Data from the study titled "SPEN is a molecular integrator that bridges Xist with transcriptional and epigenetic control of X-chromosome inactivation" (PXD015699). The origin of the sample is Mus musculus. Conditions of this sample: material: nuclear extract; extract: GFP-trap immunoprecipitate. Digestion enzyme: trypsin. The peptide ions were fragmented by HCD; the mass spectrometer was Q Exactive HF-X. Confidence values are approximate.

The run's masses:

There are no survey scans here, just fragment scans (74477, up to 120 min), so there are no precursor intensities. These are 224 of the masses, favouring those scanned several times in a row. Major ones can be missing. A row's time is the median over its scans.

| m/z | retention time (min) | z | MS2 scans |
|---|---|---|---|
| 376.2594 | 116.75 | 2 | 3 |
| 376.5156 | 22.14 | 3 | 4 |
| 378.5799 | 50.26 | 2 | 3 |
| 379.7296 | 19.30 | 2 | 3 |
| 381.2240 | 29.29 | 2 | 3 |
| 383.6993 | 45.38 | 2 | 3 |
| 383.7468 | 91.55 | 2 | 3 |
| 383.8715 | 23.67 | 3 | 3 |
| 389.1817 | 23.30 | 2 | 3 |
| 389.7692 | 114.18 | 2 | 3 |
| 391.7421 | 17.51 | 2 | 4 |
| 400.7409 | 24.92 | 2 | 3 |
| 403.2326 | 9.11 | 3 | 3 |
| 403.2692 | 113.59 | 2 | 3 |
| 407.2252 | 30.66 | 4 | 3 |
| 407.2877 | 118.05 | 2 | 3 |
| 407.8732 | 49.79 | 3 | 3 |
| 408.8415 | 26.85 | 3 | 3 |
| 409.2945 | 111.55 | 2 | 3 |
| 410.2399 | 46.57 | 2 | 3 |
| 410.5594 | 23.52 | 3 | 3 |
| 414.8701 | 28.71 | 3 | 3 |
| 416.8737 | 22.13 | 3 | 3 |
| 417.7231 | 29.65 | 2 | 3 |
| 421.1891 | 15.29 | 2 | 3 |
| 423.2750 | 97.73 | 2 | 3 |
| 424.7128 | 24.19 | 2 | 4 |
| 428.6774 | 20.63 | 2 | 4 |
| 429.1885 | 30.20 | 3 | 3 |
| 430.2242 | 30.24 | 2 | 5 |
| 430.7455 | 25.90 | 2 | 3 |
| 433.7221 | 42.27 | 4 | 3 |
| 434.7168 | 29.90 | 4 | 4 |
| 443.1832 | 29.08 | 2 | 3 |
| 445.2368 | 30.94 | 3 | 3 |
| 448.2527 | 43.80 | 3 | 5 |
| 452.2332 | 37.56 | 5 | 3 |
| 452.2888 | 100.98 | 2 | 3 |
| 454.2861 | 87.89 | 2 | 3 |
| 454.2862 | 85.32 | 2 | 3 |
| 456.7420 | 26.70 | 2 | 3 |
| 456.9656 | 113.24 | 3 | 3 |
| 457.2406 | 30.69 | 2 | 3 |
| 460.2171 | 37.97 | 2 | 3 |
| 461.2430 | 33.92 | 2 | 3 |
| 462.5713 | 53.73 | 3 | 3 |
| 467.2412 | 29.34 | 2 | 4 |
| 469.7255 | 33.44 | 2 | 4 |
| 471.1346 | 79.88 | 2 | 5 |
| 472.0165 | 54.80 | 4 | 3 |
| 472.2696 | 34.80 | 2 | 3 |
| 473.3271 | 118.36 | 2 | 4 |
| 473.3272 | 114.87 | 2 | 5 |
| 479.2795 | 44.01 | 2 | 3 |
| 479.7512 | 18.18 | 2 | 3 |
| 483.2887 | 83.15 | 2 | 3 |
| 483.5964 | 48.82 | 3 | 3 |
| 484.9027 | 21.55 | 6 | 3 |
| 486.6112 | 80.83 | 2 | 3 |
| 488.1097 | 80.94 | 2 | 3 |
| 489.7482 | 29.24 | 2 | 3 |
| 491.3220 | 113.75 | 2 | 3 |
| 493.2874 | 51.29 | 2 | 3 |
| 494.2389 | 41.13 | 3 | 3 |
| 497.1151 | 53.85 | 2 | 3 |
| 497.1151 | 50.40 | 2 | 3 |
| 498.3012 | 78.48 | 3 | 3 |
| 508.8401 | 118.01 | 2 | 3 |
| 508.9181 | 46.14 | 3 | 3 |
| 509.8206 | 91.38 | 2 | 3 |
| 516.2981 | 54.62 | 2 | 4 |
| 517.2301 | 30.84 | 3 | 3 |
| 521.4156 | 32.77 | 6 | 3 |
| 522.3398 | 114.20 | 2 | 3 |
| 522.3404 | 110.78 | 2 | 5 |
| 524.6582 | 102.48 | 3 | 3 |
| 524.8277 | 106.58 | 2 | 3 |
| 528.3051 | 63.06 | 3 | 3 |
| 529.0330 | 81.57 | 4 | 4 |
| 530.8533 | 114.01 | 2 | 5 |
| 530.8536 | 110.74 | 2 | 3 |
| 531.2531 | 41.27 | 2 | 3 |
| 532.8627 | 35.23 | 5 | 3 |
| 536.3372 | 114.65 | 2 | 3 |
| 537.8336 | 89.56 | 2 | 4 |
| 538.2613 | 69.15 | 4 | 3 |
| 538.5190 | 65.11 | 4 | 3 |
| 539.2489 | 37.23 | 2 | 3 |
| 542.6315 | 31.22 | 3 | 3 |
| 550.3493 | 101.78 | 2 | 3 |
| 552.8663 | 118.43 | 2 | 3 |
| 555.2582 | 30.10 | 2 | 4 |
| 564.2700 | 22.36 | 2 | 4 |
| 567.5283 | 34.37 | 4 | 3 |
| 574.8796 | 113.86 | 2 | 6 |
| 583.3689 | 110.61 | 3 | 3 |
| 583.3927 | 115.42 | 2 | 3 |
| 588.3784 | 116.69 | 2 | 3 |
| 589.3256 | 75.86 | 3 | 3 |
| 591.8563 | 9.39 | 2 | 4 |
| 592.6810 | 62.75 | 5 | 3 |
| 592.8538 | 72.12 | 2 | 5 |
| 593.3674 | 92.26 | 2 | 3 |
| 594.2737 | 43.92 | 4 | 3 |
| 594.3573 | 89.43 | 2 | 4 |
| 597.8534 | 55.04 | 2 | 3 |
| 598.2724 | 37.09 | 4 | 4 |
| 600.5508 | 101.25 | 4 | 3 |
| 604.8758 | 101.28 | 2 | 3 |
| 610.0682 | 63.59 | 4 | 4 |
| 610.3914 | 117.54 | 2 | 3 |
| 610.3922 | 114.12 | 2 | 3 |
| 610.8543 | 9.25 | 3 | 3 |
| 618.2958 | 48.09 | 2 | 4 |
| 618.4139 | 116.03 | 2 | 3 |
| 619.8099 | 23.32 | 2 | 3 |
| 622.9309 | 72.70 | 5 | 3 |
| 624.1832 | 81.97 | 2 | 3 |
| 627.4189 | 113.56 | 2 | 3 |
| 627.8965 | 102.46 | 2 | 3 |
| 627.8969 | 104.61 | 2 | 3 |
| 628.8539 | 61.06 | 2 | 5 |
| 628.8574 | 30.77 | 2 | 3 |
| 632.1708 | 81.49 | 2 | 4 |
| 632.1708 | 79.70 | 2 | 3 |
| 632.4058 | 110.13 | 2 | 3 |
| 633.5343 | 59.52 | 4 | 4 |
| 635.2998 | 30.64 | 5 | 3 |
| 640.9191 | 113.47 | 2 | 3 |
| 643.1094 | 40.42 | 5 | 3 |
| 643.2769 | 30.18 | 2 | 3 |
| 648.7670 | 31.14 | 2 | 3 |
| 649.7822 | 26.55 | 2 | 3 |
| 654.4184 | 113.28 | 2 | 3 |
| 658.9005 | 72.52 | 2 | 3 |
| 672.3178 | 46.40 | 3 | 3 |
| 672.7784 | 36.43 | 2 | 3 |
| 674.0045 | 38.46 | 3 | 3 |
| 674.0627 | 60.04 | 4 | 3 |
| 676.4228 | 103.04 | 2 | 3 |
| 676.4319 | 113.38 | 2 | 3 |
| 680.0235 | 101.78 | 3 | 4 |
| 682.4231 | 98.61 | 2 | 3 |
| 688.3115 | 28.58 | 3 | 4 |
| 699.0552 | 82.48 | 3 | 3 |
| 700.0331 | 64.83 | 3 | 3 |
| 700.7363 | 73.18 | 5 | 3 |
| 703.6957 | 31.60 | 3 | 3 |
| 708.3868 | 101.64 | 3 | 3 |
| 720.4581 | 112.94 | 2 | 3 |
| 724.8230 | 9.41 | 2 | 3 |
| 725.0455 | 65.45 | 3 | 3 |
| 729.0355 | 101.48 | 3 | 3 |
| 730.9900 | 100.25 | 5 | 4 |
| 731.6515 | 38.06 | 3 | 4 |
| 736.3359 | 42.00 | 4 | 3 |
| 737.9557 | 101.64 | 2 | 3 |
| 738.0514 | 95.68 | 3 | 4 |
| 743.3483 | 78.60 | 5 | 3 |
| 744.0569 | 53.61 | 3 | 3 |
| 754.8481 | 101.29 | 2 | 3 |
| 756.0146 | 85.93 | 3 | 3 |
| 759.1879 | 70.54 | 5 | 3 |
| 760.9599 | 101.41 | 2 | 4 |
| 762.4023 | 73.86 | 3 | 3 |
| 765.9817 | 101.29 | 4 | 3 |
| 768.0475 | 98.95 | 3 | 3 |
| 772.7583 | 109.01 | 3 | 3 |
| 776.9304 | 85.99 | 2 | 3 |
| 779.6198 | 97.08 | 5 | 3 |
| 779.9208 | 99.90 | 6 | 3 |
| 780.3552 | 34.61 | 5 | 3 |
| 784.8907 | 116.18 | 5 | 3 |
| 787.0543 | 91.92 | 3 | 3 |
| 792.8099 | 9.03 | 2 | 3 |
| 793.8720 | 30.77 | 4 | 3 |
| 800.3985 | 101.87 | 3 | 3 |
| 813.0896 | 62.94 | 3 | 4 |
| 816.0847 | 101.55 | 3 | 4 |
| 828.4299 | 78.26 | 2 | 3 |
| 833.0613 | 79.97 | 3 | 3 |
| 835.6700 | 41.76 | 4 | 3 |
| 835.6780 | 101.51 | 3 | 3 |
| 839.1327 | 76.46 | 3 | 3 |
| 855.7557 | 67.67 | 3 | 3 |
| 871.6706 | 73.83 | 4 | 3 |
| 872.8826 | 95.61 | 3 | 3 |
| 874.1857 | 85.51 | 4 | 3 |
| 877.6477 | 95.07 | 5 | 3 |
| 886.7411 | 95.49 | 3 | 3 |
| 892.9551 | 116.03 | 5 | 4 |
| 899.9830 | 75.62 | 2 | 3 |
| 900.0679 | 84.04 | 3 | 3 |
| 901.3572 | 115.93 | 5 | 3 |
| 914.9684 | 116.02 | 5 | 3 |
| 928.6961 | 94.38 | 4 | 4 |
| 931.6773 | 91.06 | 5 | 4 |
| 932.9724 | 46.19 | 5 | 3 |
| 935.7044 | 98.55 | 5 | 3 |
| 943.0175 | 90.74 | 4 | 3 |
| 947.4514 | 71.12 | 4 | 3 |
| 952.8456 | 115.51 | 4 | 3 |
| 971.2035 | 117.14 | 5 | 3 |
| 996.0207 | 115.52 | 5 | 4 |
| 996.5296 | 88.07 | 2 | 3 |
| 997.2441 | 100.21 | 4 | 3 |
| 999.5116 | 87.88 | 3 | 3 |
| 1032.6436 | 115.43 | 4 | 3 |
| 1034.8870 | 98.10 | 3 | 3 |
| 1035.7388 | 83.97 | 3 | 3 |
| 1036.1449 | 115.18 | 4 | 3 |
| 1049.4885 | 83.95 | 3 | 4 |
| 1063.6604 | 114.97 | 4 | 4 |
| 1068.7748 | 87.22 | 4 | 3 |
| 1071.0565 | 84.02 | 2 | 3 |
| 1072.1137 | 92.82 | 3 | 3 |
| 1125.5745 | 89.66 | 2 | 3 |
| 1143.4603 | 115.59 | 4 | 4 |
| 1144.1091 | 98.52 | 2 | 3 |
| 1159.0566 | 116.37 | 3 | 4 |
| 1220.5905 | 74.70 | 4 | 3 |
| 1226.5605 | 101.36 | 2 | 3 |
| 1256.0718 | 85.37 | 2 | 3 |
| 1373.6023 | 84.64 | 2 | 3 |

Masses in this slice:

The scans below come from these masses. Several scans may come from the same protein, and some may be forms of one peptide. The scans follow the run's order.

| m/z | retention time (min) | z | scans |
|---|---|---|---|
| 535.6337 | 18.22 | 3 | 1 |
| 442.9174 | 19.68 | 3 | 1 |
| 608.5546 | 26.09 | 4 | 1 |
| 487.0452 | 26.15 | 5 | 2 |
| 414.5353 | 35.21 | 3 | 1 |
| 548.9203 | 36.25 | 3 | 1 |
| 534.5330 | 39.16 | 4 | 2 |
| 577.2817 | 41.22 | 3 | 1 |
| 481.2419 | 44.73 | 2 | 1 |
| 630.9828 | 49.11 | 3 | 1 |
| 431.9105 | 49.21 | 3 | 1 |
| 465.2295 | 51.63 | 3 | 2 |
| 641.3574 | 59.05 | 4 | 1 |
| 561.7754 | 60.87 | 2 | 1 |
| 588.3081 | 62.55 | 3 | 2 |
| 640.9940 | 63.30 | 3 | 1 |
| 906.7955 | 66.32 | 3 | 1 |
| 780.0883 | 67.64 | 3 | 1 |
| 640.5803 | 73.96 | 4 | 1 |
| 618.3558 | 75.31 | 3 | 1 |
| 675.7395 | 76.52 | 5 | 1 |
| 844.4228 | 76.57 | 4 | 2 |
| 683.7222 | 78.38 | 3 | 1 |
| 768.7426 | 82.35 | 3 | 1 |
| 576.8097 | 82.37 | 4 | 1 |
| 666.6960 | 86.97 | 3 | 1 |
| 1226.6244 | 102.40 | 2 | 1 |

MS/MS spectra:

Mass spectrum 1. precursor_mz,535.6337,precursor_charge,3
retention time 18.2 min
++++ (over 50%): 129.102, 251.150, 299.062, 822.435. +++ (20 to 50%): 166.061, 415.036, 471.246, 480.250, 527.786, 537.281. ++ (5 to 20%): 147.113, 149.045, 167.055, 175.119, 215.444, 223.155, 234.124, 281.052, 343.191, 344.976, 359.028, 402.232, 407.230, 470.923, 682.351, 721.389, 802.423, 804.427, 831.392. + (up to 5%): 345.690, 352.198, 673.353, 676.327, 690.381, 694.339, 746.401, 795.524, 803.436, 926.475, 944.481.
Interpretation: IKEKSTDIKEASQK
ID confidence: 90%
Identified fragments: 129.102 is y1-H2O; 147.113 is y1; 402.232 is y7 2+; 682.351 is y12 2+; 802.423 is b7; 690.381 is y6; 746.401 is y13 2+; 345.690 is y6 2+; 673.353 is y6-NH3

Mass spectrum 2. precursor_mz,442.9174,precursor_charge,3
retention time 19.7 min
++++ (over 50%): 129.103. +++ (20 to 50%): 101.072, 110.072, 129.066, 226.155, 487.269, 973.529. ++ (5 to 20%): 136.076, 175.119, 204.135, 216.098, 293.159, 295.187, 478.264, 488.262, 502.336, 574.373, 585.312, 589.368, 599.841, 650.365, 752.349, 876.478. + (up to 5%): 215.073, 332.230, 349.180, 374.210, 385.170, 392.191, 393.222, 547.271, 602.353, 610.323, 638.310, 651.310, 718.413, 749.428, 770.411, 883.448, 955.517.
Interpretation: GAPKPGTESGLKGK
ID confidence: 99%
Identified fragments: 129.103 is y1-H2O; 101.072 is a2; 226.155 is internal-PK; 487.269 is y10 2+; 129.066 is b2; 973.529 is y10; 589.368 is y6; 478.264 is y10-H2O 2+; 204.135 is y2; 599.841 is y12 2+; 502.336 is y5; 295.187 is y6 2+; 876.478 is y9; 332.230 is y3; 955.517 is y10-H2O; 610.323 is internal-PKPGTE; 385.170 is internal-PGTE; 718.413 is y7

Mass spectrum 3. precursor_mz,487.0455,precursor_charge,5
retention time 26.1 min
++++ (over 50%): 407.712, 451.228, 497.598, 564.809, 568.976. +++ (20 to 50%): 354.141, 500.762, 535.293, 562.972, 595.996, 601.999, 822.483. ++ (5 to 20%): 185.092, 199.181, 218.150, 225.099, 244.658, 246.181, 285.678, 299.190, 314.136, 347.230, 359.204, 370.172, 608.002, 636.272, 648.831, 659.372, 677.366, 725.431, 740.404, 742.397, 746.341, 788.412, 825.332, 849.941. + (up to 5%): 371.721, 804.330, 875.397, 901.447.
Interpretation: SHEPNAPGSAGIQTSEKPREGPGK
ID confidence: 90%
Identified fragments: 354.141 is b3; 740.404 is y7; 636.272 is b6; 648.831 is y12-NH3 2+; 742.397 is y14 2+; 225.099 is b2; 849.941 is y17 2+

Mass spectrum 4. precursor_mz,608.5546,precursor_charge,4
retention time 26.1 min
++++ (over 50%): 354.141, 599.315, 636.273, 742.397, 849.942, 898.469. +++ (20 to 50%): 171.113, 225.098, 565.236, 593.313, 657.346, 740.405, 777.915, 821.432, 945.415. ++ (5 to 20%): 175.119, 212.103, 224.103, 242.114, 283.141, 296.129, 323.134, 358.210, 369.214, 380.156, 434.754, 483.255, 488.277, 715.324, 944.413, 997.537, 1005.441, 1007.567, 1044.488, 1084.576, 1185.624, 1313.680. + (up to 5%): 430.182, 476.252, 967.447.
Same neutral mass as scan 3, at another charge and at about the same time. Shared peaks include scan 3's b2, b3, b6, y7, y14 2+ and y17 2+.
Interpretation: SHEPNAPGSAGIQTSEKPREGPGK
ID confidence: 99%
Identified fragments: 636.273 is b6; 849.942 is y17 2+; 354.141 is b3; 599.315 is y18 3+; 898.469 is y18 2+; 742.397 is y14 2+; 565.236 is b5; 593.313 is y11 2+; 225.098 is b2; 740.405 is y7; 657.346 is y12 2+; 777.915 is y15 2+; 821.432 is y16 2+; 171.113 is internal-GI; 1005.441 is b11; 1185.624 is y11; 1084.576 is y10; 224.103 is internal-PGS-H2O; 212.103 is internal-PN; 242.114 is internal-PGS; 358.210 is y4; 997.537 is y9; 1313.680 is y12; 283.141 is internal-PNA; 434.754 is y8 2+; 483.255 is internal-PGSAGI

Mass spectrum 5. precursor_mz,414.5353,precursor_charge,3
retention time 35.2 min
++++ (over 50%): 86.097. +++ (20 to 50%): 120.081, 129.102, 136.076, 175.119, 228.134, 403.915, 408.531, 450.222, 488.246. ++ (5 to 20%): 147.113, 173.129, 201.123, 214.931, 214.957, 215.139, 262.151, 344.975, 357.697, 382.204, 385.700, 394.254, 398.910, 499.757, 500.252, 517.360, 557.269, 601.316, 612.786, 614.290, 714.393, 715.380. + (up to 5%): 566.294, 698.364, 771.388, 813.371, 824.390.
Interpretation: QDVERFYER
ID confidence: 99%
Identified fragments: 175.119 is y1; 136.076 is imm. Y; 450.222 is y6 2+; 120.081 is imm. F; 408.531 is prec-H2O 3+; 499.757 is y7 2+; 385.700 is y5 2+; 557.269 is y8 2+; 614.290 is y4

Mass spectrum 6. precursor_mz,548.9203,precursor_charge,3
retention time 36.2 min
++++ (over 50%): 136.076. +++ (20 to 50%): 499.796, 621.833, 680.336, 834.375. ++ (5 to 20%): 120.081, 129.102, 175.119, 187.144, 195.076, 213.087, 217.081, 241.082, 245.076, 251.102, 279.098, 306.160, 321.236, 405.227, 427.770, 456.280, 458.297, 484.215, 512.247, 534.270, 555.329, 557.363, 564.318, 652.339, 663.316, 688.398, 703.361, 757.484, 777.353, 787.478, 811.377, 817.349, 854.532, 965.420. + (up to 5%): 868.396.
Interpretation: EREPPAMGNEEVMR
ID confidence: 99%
Identified fragments: 680.336 is b6; 834.375 is y7; 175.119 is y1; 512.247 is b4; 534.270 is y4; 663.316 is y5; 652.339 is a6; 817.349 is y7-NH3; 405.227 is y3; 306.160 is y2; 777.353 is y6; 965.420 is y8; 811.377 is b7; 868.396 is b8

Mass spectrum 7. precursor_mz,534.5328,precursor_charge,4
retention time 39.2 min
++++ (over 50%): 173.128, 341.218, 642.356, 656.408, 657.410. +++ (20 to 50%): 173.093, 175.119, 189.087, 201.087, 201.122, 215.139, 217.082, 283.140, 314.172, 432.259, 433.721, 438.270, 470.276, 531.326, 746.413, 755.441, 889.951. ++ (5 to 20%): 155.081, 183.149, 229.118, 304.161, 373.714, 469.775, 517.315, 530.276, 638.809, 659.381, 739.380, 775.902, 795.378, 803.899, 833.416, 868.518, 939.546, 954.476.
Interpretation: KVELDEYRENISQVKER
ID confidence: 99%
Identified fragments: 642.356 is y5-NH3; 175.119 is y1; 432.259 is y3; 531.326 is y4; 889.951 is y14 2+; 746.413 is y6; 833.416 is y13 2+; 659.381 is y5; 638.809 is b10 2+; 530.276 is prec-NH3 4+; 304.161 is y2; 775.902 is y12 2+; 954.476 is y15 2+; 373.714 is y6 2+

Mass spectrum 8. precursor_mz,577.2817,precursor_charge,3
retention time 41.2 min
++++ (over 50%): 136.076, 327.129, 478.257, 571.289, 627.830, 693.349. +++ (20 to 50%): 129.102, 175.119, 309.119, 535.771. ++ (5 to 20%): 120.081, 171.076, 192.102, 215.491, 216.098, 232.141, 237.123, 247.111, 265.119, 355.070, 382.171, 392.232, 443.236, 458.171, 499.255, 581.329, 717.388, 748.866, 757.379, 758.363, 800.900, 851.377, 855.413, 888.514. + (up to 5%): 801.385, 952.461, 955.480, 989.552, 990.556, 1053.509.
Interpretation: ESQMLADGDRLAPNGR
ID confidence: 99%
Identified fragments: 571.289 is y11 2+; 627.830 is y12 2+; 478.257 is y9 2+; 327.129 is b3-H2O; 693.349 is y13 2+; 535.771 is y10 2+; 175.119 is y1; 392.232 is y7 2+; 443.236 is y4; 216.098 is internal-SQ; 748.866 is y14-NH3 2+; 757.379 is y14 2+; 458.171 is b4-H2O; 800.900 is y15 2+; 232.141 is y2; 1053.509 is y10-NH3

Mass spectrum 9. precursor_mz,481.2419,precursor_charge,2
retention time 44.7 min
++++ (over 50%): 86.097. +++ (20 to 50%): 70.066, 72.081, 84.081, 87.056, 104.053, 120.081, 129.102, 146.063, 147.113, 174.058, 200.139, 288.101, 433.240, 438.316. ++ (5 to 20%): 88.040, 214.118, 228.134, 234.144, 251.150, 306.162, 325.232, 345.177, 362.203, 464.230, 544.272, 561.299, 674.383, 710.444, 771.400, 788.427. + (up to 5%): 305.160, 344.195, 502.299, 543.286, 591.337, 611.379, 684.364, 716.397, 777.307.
Interpretation: (ac)-MNLQAQSK
ID confidence: 99%
Identified fragments: 86.097 is imm. L/I; 146.063 is a1; 129.102 is y1-H2O; 174.058 is b1; 104.053 is imm. M; 288.101 is b2; 87.056 is imm. N; 84.081 is imm. K-NH3; 147.113 is y1; 433.240 is y4; 200.139 is internal-NL-CO; 561.299 is y5; 234.144 is y2; 544.272 is y5-NH3; 228.134 is internal-NL; 674.383 is y6; 788.427 is y7; 771.400 is y7-NH3; 362.203 is y3; 345.177 is y3-NH3; 543.286 is y5-H2O; 344.195 is y3-H2O

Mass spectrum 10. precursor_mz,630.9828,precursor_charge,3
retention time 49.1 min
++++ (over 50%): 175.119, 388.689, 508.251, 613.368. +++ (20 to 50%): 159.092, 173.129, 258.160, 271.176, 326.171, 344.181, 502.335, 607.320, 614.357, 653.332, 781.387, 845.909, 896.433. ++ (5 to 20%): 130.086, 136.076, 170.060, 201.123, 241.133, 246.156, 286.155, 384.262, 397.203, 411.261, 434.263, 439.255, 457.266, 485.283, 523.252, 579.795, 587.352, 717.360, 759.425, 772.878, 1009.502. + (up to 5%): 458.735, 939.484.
Interpretation: VTEQQFIELDDNRQR
ID confidence: 99%
Identified fragments: 175.119 is y1; 845.909 is y13 2+; 653.332 is y10 2+; 173.129 is a2; 896.433 is y14 2+; 781.387 is y12 2+; 717.360 is y11 2+; 772.878 is y12-NH3 2+; 201.123 is b2; 579.795 is y9 2+; 523.252 is y8 2+; 286.155 is y2-NH3; 458.735 is y7 2+

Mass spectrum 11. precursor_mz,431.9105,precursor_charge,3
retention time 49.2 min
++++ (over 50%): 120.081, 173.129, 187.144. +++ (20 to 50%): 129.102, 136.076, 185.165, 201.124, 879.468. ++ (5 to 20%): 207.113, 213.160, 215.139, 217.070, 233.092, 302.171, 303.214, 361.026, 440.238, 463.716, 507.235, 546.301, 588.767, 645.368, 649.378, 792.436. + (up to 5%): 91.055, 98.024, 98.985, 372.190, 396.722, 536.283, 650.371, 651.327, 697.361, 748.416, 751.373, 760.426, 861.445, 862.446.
Interpretation: SLTLSFVNERK
ID confidence: 99%
Identified fragments: 173.129 is a2; 120.081 is imm. F; 187.144 is internal-LT-CO; 129.102 is y1-H2O; 879.468 is y7; 201.124 is b2; 215.139 is internal-LT; 546.301 is y4; 645.368 is y5; 440.238 is y7 2+; 792.436 is y6; 303.214 is y2; 302.171 is b3; 396.722 is y6 2+; 862.446 is y7-NH3

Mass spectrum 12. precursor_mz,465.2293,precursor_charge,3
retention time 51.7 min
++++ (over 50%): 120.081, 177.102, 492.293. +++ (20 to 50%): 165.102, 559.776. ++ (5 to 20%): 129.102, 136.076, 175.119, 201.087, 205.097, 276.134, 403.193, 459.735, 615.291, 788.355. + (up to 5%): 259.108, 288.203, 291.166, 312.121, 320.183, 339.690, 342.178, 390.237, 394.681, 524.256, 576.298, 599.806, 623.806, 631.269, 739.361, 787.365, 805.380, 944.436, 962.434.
Interpretation: FQAEIPMMRDR
ID confidence: 99%
Identified fragments: 120.081 is imm. F; 559.776 is y9 2+; 175.119 is y1; 403.193 is y6 2+; 615.291 is y10-NH3 2+; 459.735 is y7 2+; 788.355 is y6-NH3; 201.087 is internal-AE; 276.134 is b2; 259.108 is b2-NH3; 805.380 is y6; 394.681 is y6-NH3 2+; 524.256 is y8 2+; 623.806 is y10 2+; 631.269 is internal-PMMRD; 787.365 is y6-H2O

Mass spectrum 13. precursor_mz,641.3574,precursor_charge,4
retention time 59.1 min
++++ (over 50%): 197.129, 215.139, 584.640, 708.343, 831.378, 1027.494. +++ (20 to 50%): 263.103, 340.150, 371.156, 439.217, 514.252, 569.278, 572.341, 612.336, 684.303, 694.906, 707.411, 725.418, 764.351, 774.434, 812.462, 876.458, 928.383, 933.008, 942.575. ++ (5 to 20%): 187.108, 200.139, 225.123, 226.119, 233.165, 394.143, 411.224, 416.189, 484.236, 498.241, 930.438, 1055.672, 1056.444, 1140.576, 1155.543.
Interpretation: EIDVIKNQSFWFINKKPVTQK
ID confidence: 90%
Identified fragments: 215.139 is a2; 572.341 is y5; 694.906 is y11 2+; 933.008 is y15 2+; 340.150 is b3-H2O; 439.217 is b4-H2O; 942.575 is y8; 225.123 is b2-H2O
Likely interfering peptide: AVPGTDLKIPVFDAGHER [z=3] - 498.241 is y4; 569.278 is y5; 684.303 is y6; 831.378 is y7; 1027.494 is y9; 1140.576 is y10

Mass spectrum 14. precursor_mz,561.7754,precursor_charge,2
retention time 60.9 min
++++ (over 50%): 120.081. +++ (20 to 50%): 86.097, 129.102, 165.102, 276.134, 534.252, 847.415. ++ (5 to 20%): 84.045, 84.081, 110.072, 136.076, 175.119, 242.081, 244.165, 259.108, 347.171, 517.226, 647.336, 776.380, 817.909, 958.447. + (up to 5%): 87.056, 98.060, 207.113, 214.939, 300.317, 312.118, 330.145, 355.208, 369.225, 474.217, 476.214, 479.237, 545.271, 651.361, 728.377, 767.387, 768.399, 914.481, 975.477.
Relative to scan 12, the neutral mass is about 271.13 Da lighter. The peaks in common include scan 12's b2 and y1. Shifted by that mass: scan 12's y6 to 534.252 (y4 here).
Interpretation: FQAEIPMMR
ID confidence: 99%
Identified fragments: 120.081 is imm. F; 847.415 is y7; 86.097 is imm. L/I; 276.134 is b2; 534.252 is y4; 175.119 is y1; 647.336 is y5; 259.108 is b2-NH3; 776.380 is y6; 958.447 is y8-NH3; 84.045 is imm. E-H2O; 517.226 is y4-NH3; 347.171 is b3; 479.237 is y8-H2O 2+; 476.214 is b4; 975.477 is y8; 330.145 is b3-NH3

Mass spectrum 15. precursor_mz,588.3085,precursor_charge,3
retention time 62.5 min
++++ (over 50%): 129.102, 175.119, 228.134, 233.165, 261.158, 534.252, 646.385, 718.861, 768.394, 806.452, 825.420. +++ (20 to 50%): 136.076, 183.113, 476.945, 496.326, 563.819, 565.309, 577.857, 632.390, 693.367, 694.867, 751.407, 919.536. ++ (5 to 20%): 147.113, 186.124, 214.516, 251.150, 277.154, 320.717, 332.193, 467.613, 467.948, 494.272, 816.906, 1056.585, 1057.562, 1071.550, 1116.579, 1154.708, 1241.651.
Relative to scan 14, the neutral mass is about 640.37 Da heavier. Recurring here: scan 14's y1 and y4. Moved by the same mass: scan 14's b4 to 1116.579 (b10 here).
Interpretation: INVGTRFQAEIPMMR
ID confidence: 99%
Identified fragments: 768.394 is y13 2+; 718.861 is y12 2+; 825.420 is y14 2+; 228.134 is b2; 534.252 is y4; 175.119 is y1; 494.272 is b9 2+; 816.906 is y14-NH3 2+; 1116.579 is b10

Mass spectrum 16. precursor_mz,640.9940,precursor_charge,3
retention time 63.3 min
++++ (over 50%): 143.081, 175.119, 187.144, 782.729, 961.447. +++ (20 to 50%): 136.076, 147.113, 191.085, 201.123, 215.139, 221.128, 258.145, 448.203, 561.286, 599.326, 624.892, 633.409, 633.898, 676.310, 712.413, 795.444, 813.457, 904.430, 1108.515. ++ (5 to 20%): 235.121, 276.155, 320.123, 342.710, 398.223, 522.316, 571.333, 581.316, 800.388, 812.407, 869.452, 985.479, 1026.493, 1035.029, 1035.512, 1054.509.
Interpretation: IGRNGTLTFGDLDIGDEK
ID confidence: 99%
Identified fragments: 187.144 is internal-TL-CO; 961.447 is y9; 561.286 is y5; 676.310 is y6; 599.326 is b6; 147.113 is y1; 712.413 is b7; 215.139 is internal-TL; 813.457 is b8; 448.203 is y4; 795.444 is b8-H2O; 904.430 is y8; 1108.515 is y10; 258.145 is y2-H2O; 276.155 is y2; 398.223 is b8-H2O 2+; 581.316 is b6-H2O; 320.123 is internal-FGD; 571.333 is a6

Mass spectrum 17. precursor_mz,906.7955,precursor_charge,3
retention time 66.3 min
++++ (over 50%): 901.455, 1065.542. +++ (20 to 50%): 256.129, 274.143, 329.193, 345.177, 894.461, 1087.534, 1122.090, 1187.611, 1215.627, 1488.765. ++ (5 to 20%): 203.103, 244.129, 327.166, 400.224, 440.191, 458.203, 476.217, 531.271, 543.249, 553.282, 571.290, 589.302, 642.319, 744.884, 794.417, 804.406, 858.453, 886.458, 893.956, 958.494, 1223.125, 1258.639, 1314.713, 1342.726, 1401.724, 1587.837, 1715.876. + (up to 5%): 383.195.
Interpretation: TTAAMLSQQAQVSSVKWPSSVMAPGR
ID confidence: 99%
Identified fragments: 901.455 is y9; 1065.542 is y20 2+; 1087.534 is y10; 1122.090 is y21 2+; 256.129 is b3-H2O; 345.177 is b4; 1215.627 is y11; 1187.611 is y22 2+; 274.143 is b3; 1488.765 is y14; 894.461 is y17 2+ iso1; 329.193 is y3; 400.224 is y4; 476.217 is b5; 1223.125 is y23 2+; 1258.639 is y24 2+; 893.956 is y17 2+; 458.203 is b5-H2O; 327.166 is b4-H2O; 203.103 is b2; 531.271 is y5; 1587.837 is y15; 571.290 is b6-H2O; 858.453 is y16 2+; 1401.724 is y13; 244.129 is internal-TAA; 589.302 is b6; 1715.876 is y16; 744.884 is y14 2+; 1314.713 is y12; 794.417 is y15 2+

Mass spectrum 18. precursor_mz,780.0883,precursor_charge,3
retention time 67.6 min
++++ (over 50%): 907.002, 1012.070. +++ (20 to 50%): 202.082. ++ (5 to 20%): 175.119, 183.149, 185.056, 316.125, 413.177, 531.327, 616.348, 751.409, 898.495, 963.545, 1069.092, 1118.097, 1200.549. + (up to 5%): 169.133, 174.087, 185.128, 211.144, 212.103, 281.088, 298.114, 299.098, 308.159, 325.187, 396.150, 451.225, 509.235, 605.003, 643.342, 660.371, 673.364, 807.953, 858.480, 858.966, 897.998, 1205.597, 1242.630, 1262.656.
Interpretation: NSNPLPTLPRPSGTFVEGSIVR
ID confidence: 90%
Identified fragments: 907.002 is y17 2+; 1012.070 is y19 2+; 202.082 is b2; 751.409 is y14 2+; 316.125 is b3; 963.545 is y18 2+; 1069.092 is y20 2+; 183.149 is internal-PL-CO; 185.056 is b2-NH3; 175.119 is y1; 413.177 is b4; 531.327 is y5; 898.495 is y17-NH3 2+; 299.098 is b3-NH3; 858.480 is y16 2+; 325.187 is internal-NPL; 396.150 is b4-NH3; 174.087 is a2; 211.144 is internal-PL; 298.114 is b3-H2O; 212.103 is internal-NP; 807.953 is y15 2+; 897.998 is y17-H2O 2+; 643.342 is y6-NH3; 509.235 is b5-NH3; 660.371 is y6

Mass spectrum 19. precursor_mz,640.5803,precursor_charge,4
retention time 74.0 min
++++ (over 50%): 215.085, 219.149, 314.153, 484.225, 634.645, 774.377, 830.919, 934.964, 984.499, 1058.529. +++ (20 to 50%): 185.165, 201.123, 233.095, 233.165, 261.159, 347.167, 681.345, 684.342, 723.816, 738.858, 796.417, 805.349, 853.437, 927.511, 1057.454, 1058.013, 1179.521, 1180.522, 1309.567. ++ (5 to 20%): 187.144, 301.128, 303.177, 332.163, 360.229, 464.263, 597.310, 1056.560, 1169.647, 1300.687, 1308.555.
Interpretation: MTVLFVYNGPHMLEPNRWNLK
ID confidence: 99%
Identified fragments: 934.964 is y15 2+; 215.085 is b2-H2O; 314.153 is b3-H2O; 984.499 is y16 2+; 853.437 is y14 2+; 927.511 is y7; 233.095 is b2; 796.417 is y13 2+; 1169.647 is y9; 1056.560 is y8; 332.163 is b3; 360.229 is internal-VLF; 464.263 is y7 2+; 1300.687 is y10

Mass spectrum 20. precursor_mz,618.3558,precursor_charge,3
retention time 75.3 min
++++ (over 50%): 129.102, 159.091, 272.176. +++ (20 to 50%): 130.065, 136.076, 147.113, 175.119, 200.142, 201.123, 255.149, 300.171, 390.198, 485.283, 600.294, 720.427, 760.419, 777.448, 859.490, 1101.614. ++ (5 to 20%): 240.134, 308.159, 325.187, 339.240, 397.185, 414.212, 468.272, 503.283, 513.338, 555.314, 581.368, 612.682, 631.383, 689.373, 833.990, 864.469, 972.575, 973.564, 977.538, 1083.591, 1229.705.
Interpretation: WLNPLKELVEKINEK
ID confidence: 99%
Identified fragments: 129.102 is y1-H2O; 272.176 is a2; 159.091 is imm. W; 720.427 is y12 2+; 777.448 is y13 2+; 760.419 is y6; 300.171 is b2; 147.113 is y1; 859.490 is y7; 390.198 is y3; 1101.614 is y9; 631.383 is y5; 503.283 is y4; 864.469 is b7-NH3; 833.990 is y14 2+; 972.575 is y8; 325.187 is internal-LNP; 1229.705 is y10; 612.682 is prec-NH3 3+; 414.212 is b3; 339.240 is internal-PLK; 397.185 is b3-NH3; 977.538 is b8-NH3; 581.368 is internal-PLKEL

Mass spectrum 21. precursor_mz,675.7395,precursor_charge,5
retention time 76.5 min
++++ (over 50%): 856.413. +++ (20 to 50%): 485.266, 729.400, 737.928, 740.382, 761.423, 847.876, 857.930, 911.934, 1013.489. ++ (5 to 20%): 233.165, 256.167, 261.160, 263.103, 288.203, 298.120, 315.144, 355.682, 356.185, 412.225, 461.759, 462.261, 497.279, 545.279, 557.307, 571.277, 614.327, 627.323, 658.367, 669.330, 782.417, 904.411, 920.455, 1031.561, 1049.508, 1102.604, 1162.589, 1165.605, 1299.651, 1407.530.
Interpretation: ALAAFDPHKADLVWQPWEHLESSWEKQR
ID confidence: 90%
Identified fragments: 856.413 is y13 2+; 911.934 is y14-NH3 2+; 1013.489 is y15 2+; 1049.508 is y8; 256.167 is b3; 920.455 is y7; 571.277 is y13 3+; 1162.589 is y9; 1299.651 is y10

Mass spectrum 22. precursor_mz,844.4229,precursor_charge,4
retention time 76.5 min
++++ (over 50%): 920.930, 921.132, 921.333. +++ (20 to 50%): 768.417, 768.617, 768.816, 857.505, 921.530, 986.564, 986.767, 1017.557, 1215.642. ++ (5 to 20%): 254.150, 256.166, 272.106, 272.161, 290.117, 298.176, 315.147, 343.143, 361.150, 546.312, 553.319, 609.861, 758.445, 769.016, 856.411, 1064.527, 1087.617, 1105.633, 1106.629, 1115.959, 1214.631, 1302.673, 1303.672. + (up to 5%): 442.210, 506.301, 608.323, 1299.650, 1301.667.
The same neutral mass as scan 21, at another charge and at about the same time. The peaks in common include scan 21's b3, y10 and y13 2+.
Interpretation: ALAAFDPHKADLVWQPWEHLESSWEKQR
ID confidence: 60%
Close rivals: other (prob. 40%)
Identified fragments: 768.417 is b14 2+; 856.411 is y13 2+; 256.166 is b3; 1299.650 is y10

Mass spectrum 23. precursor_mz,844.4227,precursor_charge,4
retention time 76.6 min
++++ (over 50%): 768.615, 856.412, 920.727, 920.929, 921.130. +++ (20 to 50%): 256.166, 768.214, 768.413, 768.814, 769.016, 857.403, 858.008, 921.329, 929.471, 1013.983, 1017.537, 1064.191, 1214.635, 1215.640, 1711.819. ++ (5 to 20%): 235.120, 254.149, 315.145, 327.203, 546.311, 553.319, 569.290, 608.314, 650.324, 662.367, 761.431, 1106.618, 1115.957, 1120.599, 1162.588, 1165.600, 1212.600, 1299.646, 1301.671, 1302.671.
Same neutral mass as scan 21, in a different charge state and at about the same time. Recurring here: scan 21's b3, y9, y10 and y13 2+.
Interpretation: ALAAFDPHKADLVWQPWEHLESSWEKQR
ID confidence: 90%
Identified fragments: 856.412 is y13 2+; 1064.191 is y26 3+; 768.413 is b14 2+; 929.471 is y22 3+; 256.166 is b3; 1711.819 is y13; 1299.646 is y10; 1212.600 is y19 2+; 1162.588 is y9; 650.324 is y10 2+; 569.290 is b11 2+; 327.203 is b4; 662.367 is internal-PHKADL

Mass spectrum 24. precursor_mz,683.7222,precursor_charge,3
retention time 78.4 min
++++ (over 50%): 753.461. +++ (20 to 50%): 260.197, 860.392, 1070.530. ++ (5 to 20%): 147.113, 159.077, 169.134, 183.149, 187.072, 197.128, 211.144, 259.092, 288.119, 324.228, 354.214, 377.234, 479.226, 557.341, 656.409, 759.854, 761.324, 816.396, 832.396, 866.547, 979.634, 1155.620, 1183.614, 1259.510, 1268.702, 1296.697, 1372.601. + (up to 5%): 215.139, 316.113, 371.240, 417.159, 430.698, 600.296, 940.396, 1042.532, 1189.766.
Interpretation: AREESGMVPLIIPVSVPVR
ID confidence: 99%
Identified fragments: 753.461 is y7; 860.392 is b8; 1070.530 is b10; 557.341 is y5; 211.144 is internal-PL; 1183.614 is b11; 761.324 is b7; 866.547 is y8; 377.234 is y7 2+; 324.228 is internal-PLI; 183.149 is internal-PL-CO; 832.396 is a8; 479.226 is b9 2+; 169.134 is internal-VP-CO; 1296.697 is b12; 197.128 is internal-VP; 1155.620 is a11; 979.634 is y9; 656.409 is y6; 1268.702 is a12; 259.092 is internal-EE; 354.214 is y3-NH3; 1189.766 is y11; 371.240 is y3; 1042.532 is a10; 430.698 is b8 2+

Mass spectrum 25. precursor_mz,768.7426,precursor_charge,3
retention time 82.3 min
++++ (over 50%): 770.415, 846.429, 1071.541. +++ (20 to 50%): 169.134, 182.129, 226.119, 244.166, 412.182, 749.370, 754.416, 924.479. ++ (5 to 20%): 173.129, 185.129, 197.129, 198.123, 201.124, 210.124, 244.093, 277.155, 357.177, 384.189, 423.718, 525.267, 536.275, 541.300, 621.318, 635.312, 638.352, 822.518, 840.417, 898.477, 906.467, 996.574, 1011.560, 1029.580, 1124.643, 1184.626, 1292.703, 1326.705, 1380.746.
Interpretation: ALLQDPASQPVLPQPQMAFPR
ID confidence: 99%
Identified fragments: 1071.541 is y9; 846.429 is y7; 226.119 is internal-QP; 924.479 is b9; 412.182 is internal-QDPA; 749.370 is y6; 169.134 is internal-PV-CO; 197.129 is internal-PV; 210.124 is y3 2+; 1184.626 is y10; 185.129 is b2; 638.352 is b6; 541.300 is b5; 244.093 is internal-QD; 384.189 is internal-PASQ; 198.123 is internal-QP-CO; 423.718 is y7 2+; 906.467 is b9-H2O; 357.177 is internal-LQD; 536.275 is y9 2+; 621.318 is y5; 1380.746 is y12

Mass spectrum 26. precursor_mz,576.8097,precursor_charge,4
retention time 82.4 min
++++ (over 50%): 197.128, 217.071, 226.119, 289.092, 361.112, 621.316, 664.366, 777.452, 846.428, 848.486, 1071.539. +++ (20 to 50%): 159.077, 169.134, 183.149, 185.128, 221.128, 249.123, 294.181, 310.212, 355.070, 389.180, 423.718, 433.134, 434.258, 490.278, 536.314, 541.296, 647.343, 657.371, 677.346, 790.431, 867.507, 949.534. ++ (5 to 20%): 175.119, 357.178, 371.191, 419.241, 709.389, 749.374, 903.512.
The same neutral mass as scan 25, at another charge and at about the same time. Recurring here: scan 25's b2, b5, y5, y6, y7, y7 2+ and y9.
Interpretation: ALLQDPASQPVLPQPQMAFPR
ID confidence: 99%
Identified fragments: 846.428 is y7; 1071.539 is y9; 621.316 is y5; 185.128 is b2; 490.278 is y4; 541.296 is b5; 423.718 is y7 2+; 310.212 is internal-PVL; 357.178 is internal-LQD; 709.389 is b7; 419.241 is y3; 749.374 is y6; 175.119 is y1

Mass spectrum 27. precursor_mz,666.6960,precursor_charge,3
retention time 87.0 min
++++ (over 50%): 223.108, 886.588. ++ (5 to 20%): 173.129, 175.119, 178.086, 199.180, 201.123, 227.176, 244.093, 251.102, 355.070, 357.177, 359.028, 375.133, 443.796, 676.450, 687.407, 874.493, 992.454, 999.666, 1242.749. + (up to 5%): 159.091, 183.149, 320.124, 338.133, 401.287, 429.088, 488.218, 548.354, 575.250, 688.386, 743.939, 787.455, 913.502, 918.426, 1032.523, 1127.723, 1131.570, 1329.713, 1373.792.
Interpretation: SYSSSLMDQIPIKFLIR
ID confidence: 99%
Identified fragments: 223.108 is a2; 886.588 is y7; 251.102 is b2; 199.180 is internal-LI-CO; 244.093 is internal-DQ; 874.493 is y15 2+; 227.176 is internal-LI; 1242.749 is y10; 375.133 is internal-MDQ; 999.666 is y8; 357.177 is internal-DQI; 687.407 is y11 2+; 676.450 is y5; 175.119 is y1; 201.123 is internal-SL; 173.129 is internal-SL-CO; 443.796 is y7 2+; 1373.792 is y11; 548.354 is y4; 743.939 is y12 2+; 787.455 is y13 2+; 1127.723 is y9; 488.218 is internal-LMDQ; 320.124 is b3-H2O; 338.133 is b3; 401.287 is y3

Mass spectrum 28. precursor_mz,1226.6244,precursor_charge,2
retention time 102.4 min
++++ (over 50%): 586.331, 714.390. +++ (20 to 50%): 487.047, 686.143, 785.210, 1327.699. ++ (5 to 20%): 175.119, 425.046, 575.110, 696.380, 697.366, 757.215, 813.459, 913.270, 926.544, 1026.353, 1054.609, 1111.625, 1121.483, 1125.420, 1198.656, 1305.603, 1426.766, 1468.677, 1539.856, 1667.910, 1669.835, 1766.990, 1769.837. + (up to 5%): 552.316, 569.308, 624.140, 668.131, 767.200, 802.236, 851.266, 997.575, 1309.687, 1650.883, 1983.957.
Interpretation: GGLAGLTLTSLYALYNNWEHMK
ID confidence: 60%
Close rivals: other (prob. 40%)
Identified fragments: 1769.837 is y14; 1468.677 is y11; 1305.603 is y10; 1121.483 is y8; 1983.957 is y16; 552.316 is b7-H2O

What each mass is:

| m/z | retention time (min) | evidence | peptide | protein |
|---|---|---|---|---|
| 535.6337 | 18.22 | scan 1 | IKEKSTDIKEASQK | Smc5 |
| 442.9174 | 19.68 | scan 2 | GAPKPGTESGLKGK | Luzp1 |
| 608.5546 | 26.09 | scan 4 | SHEPNAPGSAGIQTSEKPREGPGK | Mideas |
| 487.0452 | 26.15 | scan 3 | SHEPNAPGSAGIQTSEKPREGPGK | Mideas |
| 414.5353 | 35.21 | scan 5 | QDVERFYER | Smc5 |
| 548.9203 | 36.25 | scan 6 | EREPPAMGNEEVMR | Mideas |
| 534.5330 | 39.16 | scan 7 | KVELDEYRENISQVKER | Smc5 |
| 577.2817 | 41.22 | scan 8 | ESQMLADGDRLAPNGR | Mideas |
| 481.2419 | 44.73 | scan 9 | (ac)-MNLQAQSK | Mideas |
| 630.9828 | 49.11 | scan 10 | VTEQQFIELDDNRQR | Smc5 |
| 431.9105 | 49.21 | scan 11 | SLTLSFVNERK | Luzp1 |
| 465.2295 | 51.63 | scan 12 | FQAEIPMMRDR | Mideas |
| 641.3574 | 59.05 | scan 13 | EIDVIKNQSFWFINKKPVTQK | Smc5 |
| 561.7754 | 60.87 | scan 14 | FQAEIPMMR | Mideas |
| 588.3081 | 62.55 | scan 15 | INVGTRFQAEIPMMR | Mideas |
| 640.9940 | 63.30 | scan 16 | IGRNGTLTFGDLDIGDEK | Mideas |
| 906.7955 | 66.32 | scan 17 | TTAAMLSQQAQVSSVKWPSSVMAPGR | Mideas |
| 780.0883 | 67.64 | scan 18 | NSNPLPTLPRPSGTFVEGSIVR | Smc5 |
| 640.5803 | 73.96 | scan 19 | MTVLFVYNGPHMLEPNRWNLK | Smc5 |
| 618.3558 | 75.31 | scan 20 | WLNPLKELVEKINEK | Smc5 |
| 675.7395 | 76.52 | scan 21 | ALAAFDPHKADLVWQPWEHLESSWEKQR | Mideas |
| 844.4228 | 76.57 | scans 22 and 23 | ALAAFDPHKADLVWQPWEHLESSWEKQR | Mideas |
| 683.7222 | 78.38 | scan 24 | AREESGMVPLIIPVSVPVR | Mideas |
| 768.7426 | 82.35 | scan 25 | ALLQDPASQPVLPQPQMAFPR | Mideas |
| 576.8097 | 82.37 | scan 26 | ALLQDPASQPVLPQPQMAFPR | Mideas |
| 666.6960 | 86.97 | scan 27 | SYSSSLMDQIPIKFLIR | Ints2 |
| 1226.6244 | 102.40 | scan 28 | GGLAGLTLTSLYALYNNWEHMK (uncertain) | a variant or close relative of Timm23, if the peptide is right |

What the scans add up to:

- Scans 1, 5, 7, 10, 13, 18, 19 and 20: 8 peptides of Structural maintenance of chromosomes protein 5 (Smc5, Q8CG46). These scans cover residues 34-55, 139-159, 248-256, 324-337, 797-811, 911-942 and 1066-1086 of its 1101 residues.
- Scans 2 and 11: 2 peptides of Leucine zipper protein 1 (Luzp1, Q8R4U7). These scans cover residues 188-198 and 491-504 of its 1068 residues.
- Scans 3, 4, 6, 8, 9, 12, 14, 15, 16, 17, 21, 23, 24, 25 and 26: 12 peptides of Mitotic deacetylase associated SANT domain protein (Mideas, E9Q2I4). These scans cover residues 1-8, 83-108, 319-339, 401-430, 508-526, 715-759, 872-889 and 980-1003 of its 1089 residues. Scan 22 may belong here too.